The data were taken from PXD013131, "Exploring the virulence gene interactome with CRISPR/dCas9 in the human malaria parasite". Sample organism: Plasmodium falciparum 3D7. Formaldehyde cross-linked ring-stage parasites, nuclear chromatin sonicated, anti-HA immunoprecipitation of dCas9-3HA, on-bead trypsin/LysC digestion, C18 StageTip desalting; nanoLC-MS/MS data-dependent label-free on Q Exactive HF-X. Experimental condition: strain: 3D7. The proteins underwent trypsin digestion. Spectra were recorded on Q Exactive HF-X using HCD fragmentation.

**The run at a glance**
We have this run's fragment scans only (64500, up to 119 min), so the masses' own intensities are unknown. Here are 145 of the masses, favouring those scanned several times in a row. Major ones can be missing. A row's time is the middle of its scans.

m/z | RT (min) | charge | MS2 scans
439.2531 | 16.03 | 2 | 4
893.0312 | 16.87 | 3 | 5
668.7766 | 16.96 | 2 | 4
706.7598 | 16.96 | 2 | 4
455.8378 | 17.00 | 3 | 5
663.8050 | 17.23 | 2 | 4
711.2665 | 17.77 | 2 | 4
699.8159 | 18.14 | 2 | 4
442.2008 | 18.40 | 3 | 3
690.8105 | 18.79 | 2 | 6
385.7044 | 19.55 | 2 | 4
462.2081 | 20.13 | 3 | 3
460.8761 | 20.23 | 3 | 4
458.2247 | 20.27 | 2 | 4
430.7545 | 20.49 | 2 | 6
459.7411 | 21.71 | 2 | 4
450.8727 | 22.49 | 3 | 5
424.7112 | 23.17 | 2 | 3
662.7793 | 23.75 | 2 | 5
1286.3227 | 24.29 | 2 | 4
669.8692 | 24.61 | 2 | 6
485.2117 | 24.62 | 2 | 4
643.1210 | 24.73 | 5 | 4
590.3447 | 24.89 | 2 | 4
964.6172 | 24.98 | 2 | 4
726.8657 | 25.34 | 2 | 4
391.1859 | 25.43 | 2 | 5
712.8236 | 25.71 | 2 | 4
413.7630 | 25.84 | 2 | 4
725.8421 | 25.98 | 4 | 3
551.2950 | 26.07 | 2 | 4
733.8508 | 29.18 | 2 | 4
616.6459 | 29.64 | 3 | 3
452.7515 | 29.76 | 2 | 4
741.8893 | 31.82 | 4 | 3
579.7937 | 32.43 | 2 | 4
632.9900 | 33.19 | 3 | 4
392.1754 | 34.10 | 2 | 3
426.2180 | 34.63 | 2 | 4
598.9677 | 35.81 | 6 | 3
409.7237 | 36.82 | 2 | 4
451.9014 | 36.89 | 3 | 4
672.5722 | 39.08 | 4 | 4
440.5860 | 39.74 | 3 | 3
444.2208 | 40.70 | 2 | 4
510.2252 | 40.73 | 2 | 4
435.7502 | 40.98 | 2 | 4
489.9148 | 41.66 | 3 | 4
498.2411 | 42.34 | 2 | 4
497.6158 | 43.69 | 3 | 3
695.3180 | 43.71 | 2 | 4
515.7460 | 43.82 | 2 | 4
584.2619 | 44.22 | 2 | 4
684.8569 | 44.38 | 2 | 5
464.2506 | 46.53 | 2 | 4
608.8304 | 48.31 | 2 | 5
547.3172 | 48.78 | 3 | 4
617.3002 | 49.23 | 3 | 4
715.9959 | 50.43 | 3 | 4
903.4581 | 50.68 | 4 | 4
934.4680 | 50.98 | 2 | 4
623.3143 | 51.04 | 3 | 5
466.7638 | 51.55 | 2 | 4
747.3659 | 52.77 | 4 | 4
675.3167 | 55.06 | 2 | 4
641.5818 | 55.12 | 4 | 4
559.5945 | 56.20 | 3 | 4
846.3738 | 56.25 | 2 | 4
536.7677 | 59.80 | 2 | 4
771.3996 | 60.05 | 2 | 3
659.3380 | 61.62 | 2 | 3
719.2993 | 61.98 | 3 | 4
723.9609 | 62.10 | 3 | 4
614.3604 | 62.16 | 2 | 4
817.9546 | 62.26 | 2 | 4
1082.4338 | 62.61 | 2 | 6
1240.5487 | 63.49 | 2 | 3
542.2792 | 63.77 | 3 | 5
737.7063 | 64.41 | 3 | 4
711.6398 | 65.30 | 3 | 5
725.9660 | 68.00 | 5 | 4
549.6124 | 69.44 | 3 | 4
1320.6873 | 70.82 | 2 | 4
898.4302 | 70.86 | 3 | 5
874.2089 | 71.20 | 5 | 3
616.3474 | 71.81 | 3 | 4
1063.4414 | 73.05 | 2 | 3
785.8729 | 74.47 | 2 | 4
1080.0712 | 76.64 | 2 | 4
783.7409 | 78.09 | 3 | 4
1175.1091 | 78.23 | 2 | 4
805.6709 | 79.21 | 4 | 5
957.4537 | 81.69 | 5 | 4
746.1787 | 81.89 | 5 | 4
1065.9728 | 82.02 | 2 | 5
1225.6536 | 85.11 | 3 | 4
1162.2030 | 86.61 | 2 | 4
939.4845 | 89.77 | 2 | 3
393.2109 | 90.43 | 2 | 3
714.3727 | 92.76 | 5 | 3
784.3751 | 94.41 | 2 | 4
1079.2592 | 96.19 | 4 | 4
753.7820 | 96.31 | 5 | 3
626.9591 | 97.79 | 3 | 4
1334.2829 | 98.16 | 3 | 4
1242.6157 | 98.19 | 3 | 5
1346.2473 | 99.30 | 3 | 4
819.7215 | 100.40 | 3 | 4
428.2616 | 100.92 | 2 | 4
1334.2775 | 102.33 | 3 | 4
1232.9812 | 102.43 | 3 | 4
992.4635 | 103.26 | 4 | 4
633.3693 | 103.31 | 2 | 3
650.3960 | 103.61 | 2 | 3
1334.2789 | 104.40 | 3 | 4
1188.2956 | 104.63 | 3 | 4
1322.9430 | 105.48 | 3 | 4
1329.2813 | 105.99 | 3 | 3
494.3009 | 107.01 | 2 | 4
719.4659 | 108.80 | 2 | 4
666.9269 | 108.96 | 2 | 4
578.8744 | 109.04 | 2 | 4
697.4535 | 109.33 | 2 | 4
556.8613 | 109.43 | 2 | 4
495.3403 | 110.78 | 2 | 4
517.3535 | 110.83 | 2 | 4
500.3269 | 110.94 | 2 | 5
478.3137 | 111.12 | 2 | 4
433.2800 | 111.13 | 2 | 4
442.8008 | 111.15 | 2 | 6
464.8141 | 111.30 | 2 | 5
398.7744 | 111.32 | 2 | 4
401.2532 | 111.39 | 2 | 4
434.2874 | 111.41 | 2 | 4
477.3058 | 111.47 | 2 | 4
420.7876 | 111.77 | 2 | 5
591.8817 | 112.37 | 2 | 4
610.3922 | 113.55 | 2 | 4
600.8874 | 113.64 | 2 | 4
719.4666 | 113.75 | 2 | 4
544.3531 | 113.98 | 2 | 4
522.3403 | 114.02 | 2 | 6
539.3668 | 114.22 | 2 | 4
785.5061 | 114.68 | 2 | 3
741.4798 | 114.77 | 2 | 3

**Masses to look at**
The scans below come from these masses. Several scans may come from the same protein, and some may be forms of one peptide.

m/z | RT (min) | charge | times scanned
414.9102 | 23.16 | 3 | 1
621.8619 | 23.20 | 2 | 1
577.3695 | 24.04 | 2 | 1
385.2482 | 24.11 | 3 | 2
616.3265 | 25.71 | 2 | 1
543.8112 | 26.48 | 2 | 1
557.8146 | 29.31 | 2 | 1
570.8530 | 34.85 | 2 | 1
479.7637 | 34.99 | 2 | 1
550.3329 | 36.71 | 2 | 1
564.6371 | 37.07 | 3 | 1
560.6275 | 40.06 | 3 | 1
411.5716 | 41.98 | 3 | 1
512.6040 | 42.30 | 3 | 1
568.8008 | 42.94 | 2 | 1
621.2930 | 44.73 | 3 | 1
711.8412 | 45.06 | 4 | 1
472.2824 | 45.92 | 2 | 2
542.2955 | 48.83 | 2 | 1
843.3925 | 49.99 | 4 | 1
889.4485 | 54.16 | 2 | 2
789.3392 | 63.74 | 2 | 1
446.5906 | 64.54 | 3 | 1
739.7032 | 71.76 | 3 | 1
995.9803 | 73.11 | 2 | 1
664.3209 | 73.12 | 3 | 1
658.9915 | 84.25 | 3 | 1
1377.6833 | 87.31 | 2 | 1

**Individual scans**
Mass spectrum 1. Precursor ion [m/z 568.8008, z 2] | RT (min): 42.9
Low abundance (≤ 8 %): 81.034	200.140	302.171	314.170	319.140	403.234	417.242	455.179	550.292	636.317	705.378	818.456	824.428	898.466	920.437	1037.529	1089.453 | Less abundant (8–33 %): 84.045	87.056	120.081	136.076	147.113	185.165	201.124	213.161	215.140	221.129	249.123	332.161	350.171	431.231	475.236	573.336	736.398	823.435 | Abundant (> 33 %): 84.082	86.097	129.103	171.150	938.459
Fragment ions:
417.242,y3
573.336,y5
736.398,y6
823.435,y7
938.459,y8
1037.529,y9
314.170,b3
920.437,y8-H2O
171.150,a2
84.045,imm(E-H2O)
86.097,imm(L/I)
136.076,imm(Y)
Top hit: VVDSYGVIER
How sure: 99%
From: Copper-transporting ATPase (PF3D7_0904900, Q8I3A0)

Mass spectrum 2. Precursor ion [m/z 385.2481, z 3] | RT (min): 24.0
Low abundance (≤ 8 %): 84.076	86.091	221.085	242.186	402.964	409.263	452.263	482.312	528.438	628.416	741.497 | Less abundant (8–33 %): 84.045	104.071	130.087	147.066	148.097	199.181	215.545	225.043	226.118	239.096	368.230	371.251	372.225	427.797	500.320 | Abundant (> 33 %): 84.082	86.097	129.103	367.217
Fragment ions:
372.225,y3
500.320,y4
628.416,y5
741.497,y6
371.251,y6^2+
427.797,y7^2+
129.103,y1-H2O
130.087,y1-NH3
482.312,y4-H2O
84.045,imm(E-H2O)
84.082,imm(K-NH3)
86.097,imm(L/I)
Top hit: EGLILKKPQK
How sure: 99%
From: 60S ribosomal protein L19 (PF3D7_0614500, C6KSY6)

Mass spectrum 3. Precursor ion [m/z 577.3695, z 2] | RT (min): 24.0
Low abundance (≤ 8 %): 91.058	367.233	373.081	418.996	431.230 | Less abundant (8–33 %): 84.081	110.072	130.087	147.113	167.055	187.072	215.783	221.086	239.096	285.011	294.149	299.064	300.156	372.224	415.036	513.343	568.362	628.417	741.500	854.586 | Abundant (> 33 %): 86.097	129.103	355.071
Same neutral mass as scan 2, at another charge and at about the same time. Shared peaks include scan 2's y3, y5 and y6.
Fragment ions:
147.113,y1
372.224,y3
628.417,y5
741.500,y6
854.586,y7
187.072,b2
300.156,b3
129.103,y1-H2O
130.087,y1-NH3
568.362,precursor-H2O^2+
84.081,imm(K-NH3)
86.097,imm(L/I)
Top hit: EGLILKKPQK
How sure: 99%
From: 60S ribosomal protein L19 (PF3D7_0614500, C6KSY6)

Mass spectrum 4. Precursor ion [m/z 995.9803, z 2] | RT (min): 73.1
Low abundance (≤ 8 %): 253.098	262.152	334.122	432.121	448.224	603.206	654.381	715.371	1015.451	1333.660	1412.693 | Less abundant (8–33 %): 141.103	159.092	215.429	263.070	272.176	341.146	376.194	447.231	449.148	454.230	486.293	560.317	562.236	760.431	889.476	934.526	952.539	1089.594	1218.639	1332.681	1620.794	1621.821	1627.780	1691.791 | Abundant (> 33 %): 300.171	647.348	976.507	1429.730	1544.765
Fragment ions:
262.152,y2
376.194,y3
447.231,y4
560.317,y5
647.348,y6
760.431,y7
889.476,y8
976.507,y9
1089.594,y10
1218.639,y11
1332.681,y12
1429.730,y13
715.371,y13^2+
1544.765,y14
1691.791,y15
300.171,b2
562.236,b4
1015.451,b8
1412.693,y13-NH3
272.176,a2
263.070,internal M[Oxidation]D
334.122,internal WM[Oxidation]
341.146,internal PNE
449.148,internal WM[Oxidation]D
454.230,internal PNEI
159.092,imm(W)
Top hit: IWM[Oxidation]DPNEISEISLANSR
How sure: 99%
From: 60S ribosomal protein L19 (PF3D7_0614500, C6KSY6)

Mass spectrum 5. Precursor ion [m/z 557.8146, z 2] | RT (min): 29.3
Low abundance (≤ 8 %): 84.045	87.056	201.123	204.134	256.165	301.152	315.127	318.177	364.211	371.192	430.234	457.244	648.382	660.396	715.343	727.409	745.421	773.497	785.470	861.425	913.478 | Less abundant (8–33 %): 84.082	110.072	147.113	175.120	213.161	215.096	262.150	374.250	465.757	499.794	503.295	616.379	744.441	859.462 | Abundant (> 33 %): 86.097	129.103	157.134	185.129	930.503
Fragment ions:
175.120,y1
374.250,y3
503.295,y4
616.379,y5
744.441,y6
859.462,y7
430.234,y7^2+
930.503,y8
465.757,y8^2+
185.129,b2
256.165,b3
371.192,b4
727.409,y6-NH3
364.211,y6-NH3^2+
913.478,y8-NH3
457.244,y8-NH3^2+
157.134,a2
84.045,imm(E-H2O)
84.082,imm(K-NH3)
86.097,imm(L/I)
Top hit: AIADQLEAKR
How sure: 99%
From: 60S ribosomal protein L19 (PF3D7_0614500, C6KSY6)

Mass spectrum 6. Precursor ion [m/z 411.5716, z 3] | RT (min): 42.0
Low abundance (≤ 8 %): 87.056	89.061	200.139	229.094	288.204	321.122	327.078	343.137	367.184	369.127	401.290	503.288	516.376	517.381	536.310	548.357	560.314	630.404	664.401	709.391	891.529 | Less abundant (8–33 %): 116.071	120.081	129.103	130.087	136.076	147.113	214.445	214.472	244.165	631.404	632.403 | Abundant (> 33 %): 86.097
Fragment ions:
147.113,y1
536.310,y4
664.401,y5
891.529,y7
503.288,y8^2+
560.314,y9^2+
129.103,y1-H2O
130.087,y1-NH3
200.139,a2
229.094,internal NN
343.137,internal NNN
86.097,imm(L/I)
87.056,imm(N)
120.081,imm(F)
Top hit: INNNIKEFLK
How sure: 95%
From: SNF2 helicase, putative (PF3D7_0624600, C6KT82)

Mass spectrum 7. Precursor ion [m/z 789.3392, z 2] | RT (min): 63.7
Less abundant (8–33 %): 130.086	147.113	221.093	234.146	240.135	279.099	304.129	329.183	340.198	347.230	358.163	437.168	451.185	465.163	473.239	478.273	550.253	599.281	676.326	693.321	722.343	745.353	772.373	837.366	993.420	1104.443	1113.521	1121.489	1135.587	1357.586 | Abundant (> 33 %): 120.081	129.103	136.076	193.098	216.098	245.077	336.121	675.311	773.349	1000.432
Fragment ions:
147.113,y1
234.146,y2
347.230,y3
478.273,y4
722.343,y6
837.366,y7
1000.432,y8
1113.521,y9
1357.586,y11
221.093,b2
336.121,b3
465.163,b4
129.103,y1-H2O
130.086,y1-NH3
193.098,a2
437.168,a4
245.077,internal DE
279.099,internal YD
358.163,internal DEI
136.076,imm(Y)
Top hit: GYDEIYDEDMLSK
How sure: 99%
From: Regulator of chromosome condensation, putative (PF3D7_0711500, C0H4M6)

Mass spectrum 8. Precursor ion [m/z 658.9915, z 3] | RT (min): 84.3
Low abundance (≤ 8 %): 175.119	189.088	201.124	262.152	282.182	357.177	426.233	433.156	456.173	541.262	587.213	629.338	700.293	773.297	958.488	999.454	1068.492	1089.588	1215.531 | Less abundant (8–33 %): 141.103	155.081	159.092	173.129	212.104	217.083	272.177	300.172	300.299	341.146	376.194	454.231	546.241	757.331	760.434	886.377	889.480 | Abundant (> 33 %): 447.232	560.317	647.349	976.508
Against scan 4, this peptide measures about 15.99 Da lighter. The peaks in common include that scan's y3, y4, y5, y6, y7, y8, y9 and y10. Shifted by that mass: that scan's b4 to 546.241, b8 to 999.454.
Fragment ions:
175.119,y1
262.152,y2
376.194,y3
447.232,y4
560.317,y5
647.349,y6
760.434,y7
889.480,y8
976.508,y9
1089.588,y10
300.172,b2
546.241,b4
757.331,b6
886.377,b7
999.454,b8
1215.531,b10
629.338,y6-H2O
1068.492,b9-H2O
272.177,a2
173.129,internal IS-CO
189.088,internal SE-CO
201.124,internal IS
212.104,internal PN
217.083,internal SE
341.146,internal PNE
357.177,internal NEI
433.156,internal WMD
454.231,internal PNEI
456.173,internal DPNE
541.262,internal PNEIS
159.092,imm(W)
Top hit: IWMDPNEISEISLANSR
How sure: 99%
From: 60S ribosomal protein L19 (PF3D7_0614500, C6KSY6)

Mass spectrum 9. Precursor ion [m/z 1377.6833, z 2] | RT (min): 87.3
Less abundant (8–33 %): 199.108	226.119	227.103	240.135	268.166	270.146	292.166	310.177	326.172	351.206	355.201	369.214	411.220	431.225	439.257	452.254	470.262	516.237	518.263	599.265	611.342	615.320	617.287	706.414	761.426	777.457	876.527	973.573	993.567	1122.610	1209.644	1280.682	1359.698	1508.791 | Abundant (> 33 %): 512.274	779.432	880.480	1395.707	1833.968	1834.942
Fragment ions: none
Top hit: unassigned

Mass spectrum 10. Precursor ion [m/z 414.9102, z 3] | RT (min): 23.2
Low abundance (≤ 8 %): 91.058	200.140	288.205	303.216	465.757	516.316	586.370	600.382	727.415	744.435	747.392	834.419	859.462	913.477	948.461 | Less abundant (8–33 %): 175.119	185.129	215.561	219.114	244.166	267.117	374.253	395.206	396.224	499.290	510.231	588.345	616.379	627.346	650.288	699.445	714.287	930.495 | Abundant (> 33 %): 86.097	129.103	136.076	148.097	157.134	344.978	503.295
Relative to scan 5, this peptide measures about 128.09 Da heavier. Recurring here: that scan's y1, y3, y4, y5, y6, y7, y8 and y8^2+. Moved by the same mass: that scan's b4 to 499.290 (b5 here).
Fragment ions:
175.119,y1
303.216,y2
374.253,y3
503.295,y4
616.379,y5
744.435,y6
859.462,y7
930.495,y8
465.757,y8^2+
200.140,b2
499.290,b5
627.346,b6
727.415,y6-NH3
913.477,y8-NH3
86.097,imm(L/I)
Top hit: KAIADQLEAKR
How sure: 99%
From: 60S ribosomal protein L19 (PF3D7_0614500, C6KSY6)

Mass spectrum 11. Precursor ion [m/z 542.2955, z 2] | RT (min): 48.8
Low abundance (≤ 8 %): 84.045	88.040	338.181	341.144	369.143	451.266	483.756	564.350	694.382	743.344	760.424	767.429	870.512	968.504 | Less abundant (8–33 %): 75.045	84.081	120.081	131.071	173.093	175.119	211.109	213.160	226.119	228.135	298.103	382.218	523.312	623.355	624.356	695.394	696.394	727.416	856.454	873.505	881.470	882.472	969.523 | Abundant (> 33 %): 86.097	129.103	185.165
Fragment ions:
175.119,y1
338.181,y2
451.266,y3
564.350,y4
727.416,y5
856.454,y6
228.135,b2
483.756,y7-H2O^2+
211.109,b2-NH3
84.045,imm(E-H2O)
86.097,imm(L/I)
Top hit: VQEYILYR
How sure: 99%
From: SNF2 helicase, putative (PF3D7_0624600, C6KT82)

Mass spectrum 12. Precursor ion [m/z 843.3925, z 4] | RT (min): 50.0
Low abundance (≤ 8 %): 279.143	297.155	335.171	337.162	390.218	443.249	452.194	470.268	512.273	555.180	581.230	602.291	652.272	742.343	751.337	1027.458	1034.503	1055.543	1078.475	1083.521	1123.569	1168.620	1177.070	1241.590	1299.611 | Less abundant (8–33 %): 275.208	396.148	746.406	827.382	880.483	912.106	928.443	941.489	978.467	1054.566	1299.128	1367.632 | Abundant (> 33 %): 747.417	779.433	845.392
Fragment ions:
275.208,y2
470.268,y8^2+
1054.566,y9
1083.521,y18^2+
555.180,b5-NH3
Top hit: DNNNNYNDIQNENRDLEQIDAHDEIVKK
How sure: 60%
From: Regulator of chromosome condensation, putative (PF3D7_0711500, C0H4M6), if the peptide is right

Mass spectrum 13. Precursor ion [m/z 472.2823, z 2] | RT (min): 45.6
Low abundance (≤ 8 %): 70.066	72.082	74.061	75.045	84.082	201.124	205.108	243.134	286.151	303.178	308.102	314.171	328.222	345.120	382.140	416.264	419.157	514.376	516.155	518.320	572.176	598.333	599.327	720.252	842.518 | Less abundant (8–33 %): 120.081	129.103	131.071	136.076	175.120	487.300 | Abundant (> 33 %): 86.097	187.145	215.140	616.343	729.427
Fragment ions:
175.120,y1
303.178,y2
416.264,y3
487.300,y4
616.343,y5
729.427,y6
842.518,y7
215.140,b2
328.222,b3
286.151,y2-NH3
598.333,y5-H2O
74.061,a1
187.145,a2
243.134,internal IE
314.171,internal IEA
86.097,imm(L/I)
Top hit: TLIEAIQR
How sure: 99%
From: 60S ribosomal protein L19 (PF3D7_0614500, C6KSY6)

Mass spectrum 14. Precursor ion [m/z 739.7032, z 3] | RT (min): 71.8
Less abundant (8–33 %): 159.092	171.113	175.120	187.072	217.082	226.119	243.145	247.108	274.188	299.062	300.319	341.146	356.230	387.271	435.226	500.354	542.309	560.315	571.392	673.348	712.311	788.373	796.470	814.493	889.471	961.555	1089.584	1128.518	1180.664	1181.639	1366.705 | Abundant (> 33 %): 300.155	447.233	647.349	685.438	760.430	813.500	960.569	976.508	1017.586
Against scan 8, the neutral mass is about 242.14 Da heavier. Recurring here: that scan's y1, y4, y5, y6, y7, y8, y9 and y10. Shifted by that mass: scan 8's b2 to 542.309 (b4 here), b4 to 788.373 (b6 here), b7 to 1128.518 (b9 here).
Fragment ions:
175.120,y1
447.233,y4
560.315,y5
647.349,y6
760.430,y7
889.471,y8
976.508,y9
1089.584,y10
243.145,b2
356.230,b3
542.309,b4
673.348,b5
788.373,b6
1128.518,b9
226.119,b2-NH3
217.082,internal SE
341.146,internal PNE
159.092,imm(W)
Top hit: NKIWMDPNEISEISLANSR
How sure: 99%
From: 60S ribosomal protein L19 (PF3D7_0614500, C6KSY6)
Apparently also in the isolation window: LGEYGFQNALIVR, 2+, precursor 740.40. Ions: b2 171.113, y2 274.188, b3 300.155, y3 387.271, y4 500.354, y5 571.392, y6 685.438, y7 813.500, y8 960.569, y9 1017.586, y12 1366.705

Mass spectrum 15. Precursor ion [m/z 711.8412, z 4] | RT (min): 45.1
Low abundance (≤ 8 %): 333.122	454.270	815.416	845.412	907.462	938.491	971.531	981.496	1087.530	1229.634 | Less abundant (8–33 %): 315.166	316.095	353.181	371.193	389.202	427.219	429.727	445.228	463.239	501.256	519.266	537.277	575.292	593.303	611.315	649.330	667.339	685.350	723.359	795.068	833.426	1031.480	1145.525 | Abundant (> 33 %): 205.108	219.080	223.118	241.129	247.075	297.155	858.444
Fragment ions:
858.444,y7
429.727,y7^2+
971.531,y8
1229.634,y11
723.359,y13^2+
795.068,y21^3+
247.075,b2
316.095,b3-H2O
219.080,a2
297.155,internal SNL-H2O
315.166,internal SNL
427.219,internal LPSE
454.270,internal PLDK
Top hit: DMSQPLDKINEQSEGSNLPSEQNKR
How sure: 90%
From: Regulator of chromosome condensation, putative (PF3D7_0711500, C0H4M6)

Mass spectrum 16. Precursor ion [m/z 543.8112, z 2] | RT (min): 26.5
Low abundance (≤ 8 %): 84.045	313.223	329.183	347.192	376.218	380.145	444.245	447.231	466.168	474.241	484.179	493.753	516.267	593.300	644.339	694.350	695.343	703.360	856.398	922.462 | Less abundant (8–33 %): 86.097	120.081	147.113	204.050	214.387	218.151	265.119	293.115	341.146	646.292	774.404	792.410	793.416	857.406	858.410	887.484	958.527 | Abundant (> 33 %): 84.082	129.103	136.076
Relative to scan 10, this peptide measures about 156.10 Da lighter. Moved by the same mass: that scan's y2 to 147.113 (y1 here), y3 to 218.151 (y2 here), y4 to 347.192 (y3 here), y7 to 703.360 (y6 here), y8 to 774.404 (y7 here).
Fragment ions:
147.113,y1
218.151,y2
347.192,y3
703.360,y6
774.404,y7
887.484,y8
444.245,y8^2+
958.527,y9
313.223,b3
129.103,y1-H2O
329.183,y3-H2O
84.045,imm(E-H2O)
84.082,imm(K-NH3)
86.097,imm(L/I)
Top hit: KAIADQLEAK
How sure: 99%
From: 60S ribosomal protein L19 (PF3D7_0614500, C6KSY6)

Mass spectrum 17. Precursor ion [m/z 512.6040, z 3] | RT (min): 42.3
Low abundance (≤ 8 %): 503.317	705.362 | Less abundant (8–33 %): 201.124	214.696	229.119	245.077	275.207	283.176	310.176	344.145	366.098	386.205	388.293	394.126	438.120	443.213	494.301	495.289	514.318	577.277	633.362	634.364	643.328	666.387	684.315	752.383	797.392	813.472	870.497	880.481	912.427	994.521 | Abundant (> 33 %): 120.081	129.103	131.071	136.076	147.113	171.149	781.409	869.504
Fragment ions:
147.113,y1
275.207,y2
388.293,y3
503.317,y4
666.387,y5
781.409,y6
880.481,y7
994.521,y8
443.213,b4
129.103,y1-H2O
310.176,b3-H2O
171.149,a2
344.145,internal VED
394.126,internal DYD
136.076,imm(Y)
Top hit: VVEDVNVDYDIKK
How sure: 98%
From: SNF2 helicase, putative (PF3D7_0624600, C6KT82)

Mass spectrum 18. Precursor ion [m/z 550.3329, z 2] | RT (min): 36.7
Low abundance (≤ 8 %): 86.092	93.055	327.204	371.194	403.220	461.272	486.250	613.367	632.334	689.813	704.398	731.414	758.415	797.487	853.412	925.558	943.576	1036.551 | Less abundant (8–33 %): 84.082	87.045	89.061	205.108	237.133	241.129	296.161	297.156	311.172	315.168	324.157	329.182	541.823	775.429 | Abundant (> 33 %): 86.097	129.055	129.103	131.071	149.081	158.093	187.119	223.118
Fragment ions:
943.576,y8
613.367,b5
797.487,b7
925.558,b8
158.093,y1-NH3
241.129,b2-NH3
541.823,precursor-NH3^2+
86.097,imm(L/I)
Top hit: RTLIEAIQR
How sure: 95%
From: 60S ribosomal protein L19 (PF3D7_0614500, C6KSY6)

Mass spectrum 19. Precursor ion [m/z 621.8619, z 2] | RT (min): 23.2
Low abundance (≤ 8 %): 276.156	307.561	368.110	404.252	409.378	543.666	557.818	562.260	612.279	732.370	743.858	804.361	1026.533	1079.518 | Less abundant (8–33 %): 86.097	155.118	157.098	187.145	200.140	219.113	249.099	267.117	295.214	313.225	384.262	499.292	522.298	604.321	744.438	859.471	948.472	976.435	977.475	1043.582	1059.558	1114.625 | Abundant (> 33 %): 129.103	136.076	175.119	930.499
Same neutral mass as scan 10, in a different charge state and at about the same time. The peaks in common include that scan's b2, b5, y1, y6, y7 and y8.
Fragment ions:
175.119,y1
744.438,y6
859.471,y7
930.499,y8
1043.582,y9
522.298,y9^2+
1114.625,y10
557.818,y10^2+
200.140,b2
313.225,b3
384.262,b4
499.292,b5
295.214,b3-H2O
86.097,imm(L/I)
Top hit: KAIADQLEAKR
How sure: 99%
From: 60S ribosomal protein L19 (PF3D7_0614500, C6KSY6)

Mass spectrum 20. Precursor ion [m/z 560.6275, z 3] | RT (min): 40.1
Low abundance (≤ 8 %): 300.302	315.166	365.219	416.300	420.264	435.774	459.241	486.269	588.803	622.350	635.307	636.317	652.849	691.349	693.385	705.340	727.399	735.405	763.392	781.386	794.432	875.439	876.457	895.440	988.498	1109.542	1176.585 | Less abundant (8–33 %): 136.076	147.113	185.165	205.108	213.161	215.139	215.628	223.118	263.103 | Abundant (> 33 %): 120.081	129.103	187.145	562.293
Fragment ions:
147.113,y1
635.307,y5
1176.585,y10
588.803,y10^2+
652.849,y11^2+
263.103,b2
459.241,b8^2+
129.103,y1-H2O
486.269,b4-H2O
636.317,b11-H2O^2+
120.081,imm(F)
Top hit: FDLKPTSQKEDMLK
How sure: 90%
From: SNF2 helicase, putative (PF3D7_0624600, C6KT82)

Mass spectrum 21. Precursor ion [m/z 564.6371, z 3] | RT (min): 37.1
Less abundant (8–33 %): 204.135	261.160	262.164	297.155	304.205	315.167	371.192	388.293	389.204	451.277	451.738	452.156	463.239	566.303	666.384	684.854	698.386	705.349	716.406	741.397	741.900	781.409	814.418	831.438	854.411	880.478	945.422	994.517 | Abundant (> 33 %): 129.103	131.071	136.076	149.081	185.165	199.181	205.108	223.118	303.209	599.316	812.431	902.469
Compared with scan 17, this peptide measures about 156.10 Da heavier. Recurring here: scan 17's y3, y5, y6, y7 and y8. Moved by the same mass: scan 17's b4 to 599.316 (b5 here).
Fragment ions:
388.293,y3
666.384,y5
781.409,y6
880.478,y7
994.517,y8
599.316,b5
698.386,b6
812.431,b7
129.103,y1-H2O
136.076,imm(Y)
Top hit: RVVEDVNVDYDIKK
How sure: 90%
From: SNF2 helicase, putative (PF3D7_0624600, C6KT82)

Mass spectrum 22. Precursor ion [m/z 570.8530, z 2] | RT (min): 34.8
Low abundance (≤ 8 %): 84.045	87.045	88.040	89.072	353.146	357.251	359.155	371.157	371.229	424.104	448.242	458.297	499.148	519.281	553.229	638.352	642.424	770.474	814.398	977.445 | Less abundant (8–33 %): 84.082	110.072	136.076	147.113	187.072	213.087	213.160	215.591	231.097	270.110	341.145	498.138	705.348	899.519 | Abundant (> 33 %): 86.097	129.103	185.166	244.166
Fragment ions:
147.113,y1
244.166,y2
357.251,y3
458.297,y4
642.424,y6
770.474,y7
899.519,y8
371.229,b3
129.103,y1-H2O
84.045,imm(E-H2O)
84.082,imm(K-NH3)
86.097,imm(L/I)
Top hit: LKEQAITLPK
How sure: 99%
From: SNF2 helicase, putative (PF3D7_0624600, C6KT82)

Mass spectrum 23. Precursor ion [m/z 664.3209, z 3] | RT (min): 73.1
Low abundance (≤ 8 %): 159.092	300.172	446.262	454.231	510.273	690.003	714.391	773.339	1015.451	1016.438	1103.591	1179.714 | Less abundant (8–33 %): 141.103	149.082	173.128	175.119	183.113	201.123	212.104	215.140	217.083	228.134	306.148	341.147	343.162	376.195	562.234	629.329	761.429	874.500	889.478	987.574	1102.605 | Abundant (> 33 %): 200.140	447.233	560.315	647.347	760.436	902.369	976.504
Same neutral mass as scan 4, in a different charge state and at about the same time. The peaks in common include scan 4's b8, y3, y4, y5, y6, y7, y8 and y9.
Fragment ions:
175.119,y1
376.195,y3
447.233,y4
560.315,y5
647.347,y6
760.436,y7
889.478,y8
976.504,y9
300.172,b2
562.234,b4
773.339,b6
902.369,b7
1015.451,b8
629.329,y6-H2O
173.128,internal IS-CO
183.113,internal IS-H2O
201.123,internal IS
212.104,internal PN
217.083,internal SE
341.147,internal PNE
454.231,internal PNEI
159.092,imm(W)
Top hit: IWM[Oxidation]DPNEISEISLANSR
How sure: 99%
From: 60S ribosomal protein L19 (PF3D7_0614500, C6KSY6)

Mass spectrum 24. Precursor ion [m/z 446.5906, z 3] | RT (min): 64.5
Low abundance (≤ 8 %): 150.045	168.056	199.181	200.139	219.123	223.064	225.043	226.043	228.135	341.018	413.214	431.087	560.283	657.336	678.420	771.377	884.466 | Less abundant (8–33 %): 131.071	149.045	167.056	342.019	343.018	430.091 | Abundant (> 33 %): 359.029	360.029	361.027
Fragment ions:
413.214,y3
560.283,y4
657.336,y5
771.377,y6
884.466,y7
228.135,b2
200.139,a2
Top hit: LNLLINPFHEK
How sure: 90%
From: SNF2 helicase, putative (PF3D7_0624600, C6KT82)

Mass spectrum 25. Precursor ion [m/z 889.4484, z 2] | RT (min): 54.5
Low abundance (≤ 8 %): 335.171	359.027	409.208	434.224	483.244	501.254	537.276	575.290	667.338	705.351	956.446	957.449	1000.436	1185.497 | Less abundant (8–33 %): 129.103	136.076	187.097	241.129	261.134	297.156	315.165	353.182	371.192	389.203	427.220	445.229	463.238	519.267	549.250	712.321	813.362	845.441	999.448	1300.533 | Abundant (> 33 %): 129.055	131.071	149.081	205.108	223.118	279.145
Fragment ions: none
Top hit: no confident match

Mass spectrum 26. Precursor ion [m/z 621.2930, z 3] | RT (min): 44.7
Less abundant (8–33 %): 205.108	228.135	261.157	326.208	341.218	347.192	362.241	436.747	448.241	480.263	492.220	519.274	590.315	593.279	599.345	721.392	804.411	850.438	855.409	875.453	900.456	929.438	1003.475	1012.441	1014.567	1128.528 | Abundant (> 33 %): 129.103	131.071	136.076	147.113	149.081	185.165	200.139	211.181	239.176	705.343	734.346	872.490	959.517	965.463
Fragment ions:
147.113,y1
362.241,y3
721.392,y6
850.438,y7
965.463,y8
1128.528,y9
492.220,b4
734.346,b6
1012.441,b8
129.103,y1-H2O
136.076,imm(Y)
Top hit: RGYDEIYDEDMLSKK
How sure: 99%
From: Regulator of chromosome condensation, putative (PF3D7_0711500, C0H4M6)

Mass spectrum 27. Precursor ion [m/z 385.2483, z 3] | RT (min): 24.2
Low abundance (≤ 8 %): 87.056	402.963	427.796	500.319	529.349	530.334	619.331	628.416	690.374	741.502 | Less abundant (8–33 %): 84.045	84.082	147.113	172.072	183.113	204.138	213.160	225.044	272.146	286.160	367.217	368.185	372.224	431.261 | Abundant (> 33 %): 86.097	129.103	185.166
Same precursor as scan 2 and at about the same time. Shared peaks include that scan's y3, y4, y5, y6 and y7^2+.
Fragment ions:
147.113,y1
372.224,y3
500.319,y4
628.416,y5
741.502,y6
427.796,y7^2+
129.103,y1-H2O
84.045,imm(E-H2O)
84.082,imm(K-NH3)
86.097,imm(L/I)
Top hit: EGLILKKPQK
How sure: 99%
From: 60S ribosomal protein L19 (PF3D7_0614500, C6KSY6)

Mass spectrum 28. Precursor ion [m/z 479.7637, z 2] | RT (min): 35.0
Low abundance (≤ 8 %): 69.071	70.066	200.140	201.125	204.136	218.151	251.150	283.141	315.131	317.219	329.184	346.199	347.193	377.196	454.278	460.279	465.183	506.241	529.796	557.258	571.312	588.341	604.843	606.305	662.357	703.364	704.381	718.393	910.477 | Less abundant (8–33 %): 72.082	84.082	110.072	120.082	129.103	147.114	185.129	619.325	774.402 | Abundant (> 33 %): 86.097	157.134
Against scan 16, this peptide measures about 128.10 Da lighter. Shared peaks include scan 16's y1, y2, y3, y6 and y7. Shifted by that mass: scan 16's b3 to 185.129 (b2 here).
Fragment ions:
147.114,y1
218.151,y2
347.193,y3
460.279,y4
588.341,y5
703.364,y6
774.402,y7
185.129,b2
129.103,y1-H2O
200.140,y2-H2O
201.125,y2-NH3
329.184,y3-H2O
571.312,y5-NH3
157.134,a2
315.131,internal ADQ
84.082,imm(K-NH3)
86.097,imm(L/I)
Top hit: AIADQLEAK
How sure: 99%
From: 60S ribosomal protein L19 (PF3D7_0614500, C6KSY6)

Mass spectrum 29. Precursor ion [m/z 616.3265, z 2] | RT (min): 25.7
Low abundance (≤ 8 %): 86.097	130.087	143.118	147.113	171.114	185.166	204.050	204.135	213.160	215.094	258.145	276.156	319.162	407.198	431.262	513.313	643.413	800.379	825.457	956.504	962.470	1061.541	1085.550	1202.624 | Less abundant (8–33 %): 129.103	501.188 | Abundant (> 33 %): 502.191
Fragment ions:
147.113,y1
276.156,y2
407.198,y3
962.470,y8
1061.541,y9
171.114,b2
513.313,b5
825.457,b8
956.504,b9
1085.550,b10
129.103,y1-H2O
130.087,y1-NH3
258.145,y2-H2O
143.118,a2
86.097,imm(L/I)
Top hit: GIVSRPSQMEK
How sure: 99%
From: SNF2 helicase, putative (PF3D7_0624600, C6KT82)

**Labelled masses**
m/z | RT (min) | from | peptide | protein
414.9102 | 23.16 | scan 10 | KAIADQLEAKR | 60S ribosomal protein L19 (C6KSY6)
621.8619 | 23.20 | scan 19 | KAIADQLEAKR | 60S ribosomal protein L19 (C6KSY6)
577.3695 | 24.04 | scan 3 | EGLILKKPQK | 60S ribosomal protein L19 (C6KSY6)
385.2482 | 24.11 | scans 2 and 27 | EGLILKKPQK | 60S ribosomal protein L19 (C6KSY6)
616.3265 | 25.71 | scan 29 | GIVSRPSQMEK | SNF2 helicase, putative (C6KT82)
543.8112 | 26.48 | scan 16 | KAIADQLEAK | 60S ribosomal protein L19 (C6KSY6)
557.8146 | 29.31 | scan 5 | AIADQLEAKR | 60S ribosomal protein L19 (C6KSY6)
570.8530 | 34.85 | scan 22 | LKEQAITLPK | SNF2 helicase, putative (C6KT82)
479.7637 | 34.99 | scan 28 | AIADQLEAK | 60S ribosomal protein L19 (C6KSY6)
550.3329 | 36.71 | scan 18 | RTLIEAIQR | 60S ribosomal protein L19 (C6KSY6)
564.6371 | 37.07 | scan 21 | RVVEDVNVDYDIKK | SNF2 helicase, putative (C6KT82)
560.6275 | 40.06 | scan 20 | FDLKPTSQKEDMLK | SNF2 helicase, putative (C6KT82)
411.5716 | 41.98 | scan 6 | INNNIKEFLK | SNF2 helicase, putative (C6KT82)
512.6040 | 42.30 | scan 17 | VVEDVNVDYDIKK | SNF2 helicase, putative (C6KT82)
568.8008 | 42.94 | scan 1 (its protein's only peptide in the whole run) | VVDSYGVIER | Copper-transporting ATPase (Q8I3A0) (rests on one peptide)
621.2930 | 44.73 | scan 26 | RGYDEIYDEDMLSKK | Regulator of chromosome condensation, putative (C0H4M6)
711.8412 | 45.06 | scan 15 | DMSQPLDKINEQSEGSNLPSEQNKR | Regulator of chromosome condensation, putative (C0H4M6)
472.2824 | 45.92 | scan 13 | TLIEAIQR | 60S ribosomal protein L19 (C6KSY6)
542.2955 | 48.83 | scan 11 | VQEYILYR | SNF2 helicase, putative (C6KT82)
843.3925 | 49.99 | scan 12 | DNNNNYNDIQNENRDLEQIDAHDEIVKK (uncertain) | Regulator of chromosome condensation, putative (C0H4M6), if the peptide is right
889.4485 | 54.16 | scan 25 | unlabelled | -
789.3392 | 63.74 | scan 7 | GYDEIYDEDMLSK | Regulator of chromosome condensation, putative (C0H4M6)
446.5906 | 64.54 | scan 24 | LNLLINPFHEK | SNF2 helicase, putative (C6KT82)
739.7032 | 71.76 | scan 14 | NKIWMDPNEISEISLANSR | 60S ribosomal protein L19 (C6KSY6)
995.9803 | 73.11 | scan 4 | IWM[Oxidation]DPNEISEISLANSR | 60S ribosomal protein L19 (C6KSY6)
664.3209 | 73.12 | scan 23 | IWM[Oxidation]DPNEISEISLANSR | 60S ribosomal protein L19 (C6KSY6)
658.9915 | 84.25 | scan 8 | IWMDPNEISEISLANSR | 60S ribosomal protein L19 (C6KSY6)
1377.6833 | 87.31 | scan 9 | unlabelled | -

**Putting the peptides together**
- Scans 2, 3, 4, 5, 8, 10, 13, 14, 16, 18, 19, 23, 27 and 28: 9 peptides of 60S ribosomal protein L19 (PF3D7_0614500, C6KSY6). These scans cover residues 19-37, 46-55, 135-143 and 152-162 of its 182 residues.
- Scans 6, 11, 17, 20, 21, 22, 24 and 29: 8 peptides of SNF2 helicase, putative (PF3D7_0624600, C6KT82). These scans cover residues 611-620, 673-683, 799-812, 966-975, 2192-2202, 2560-2573 and 2586-2593 of its 2719 residues.
- Scans 7, 15 and 26: 3 peptides of Regulator of chromosome condensation, putative (PF3D7_0711500, C0H4M6). These scans cover residues 471-485 and 565-589 of its 688 residues. Scan 12 may belong here too.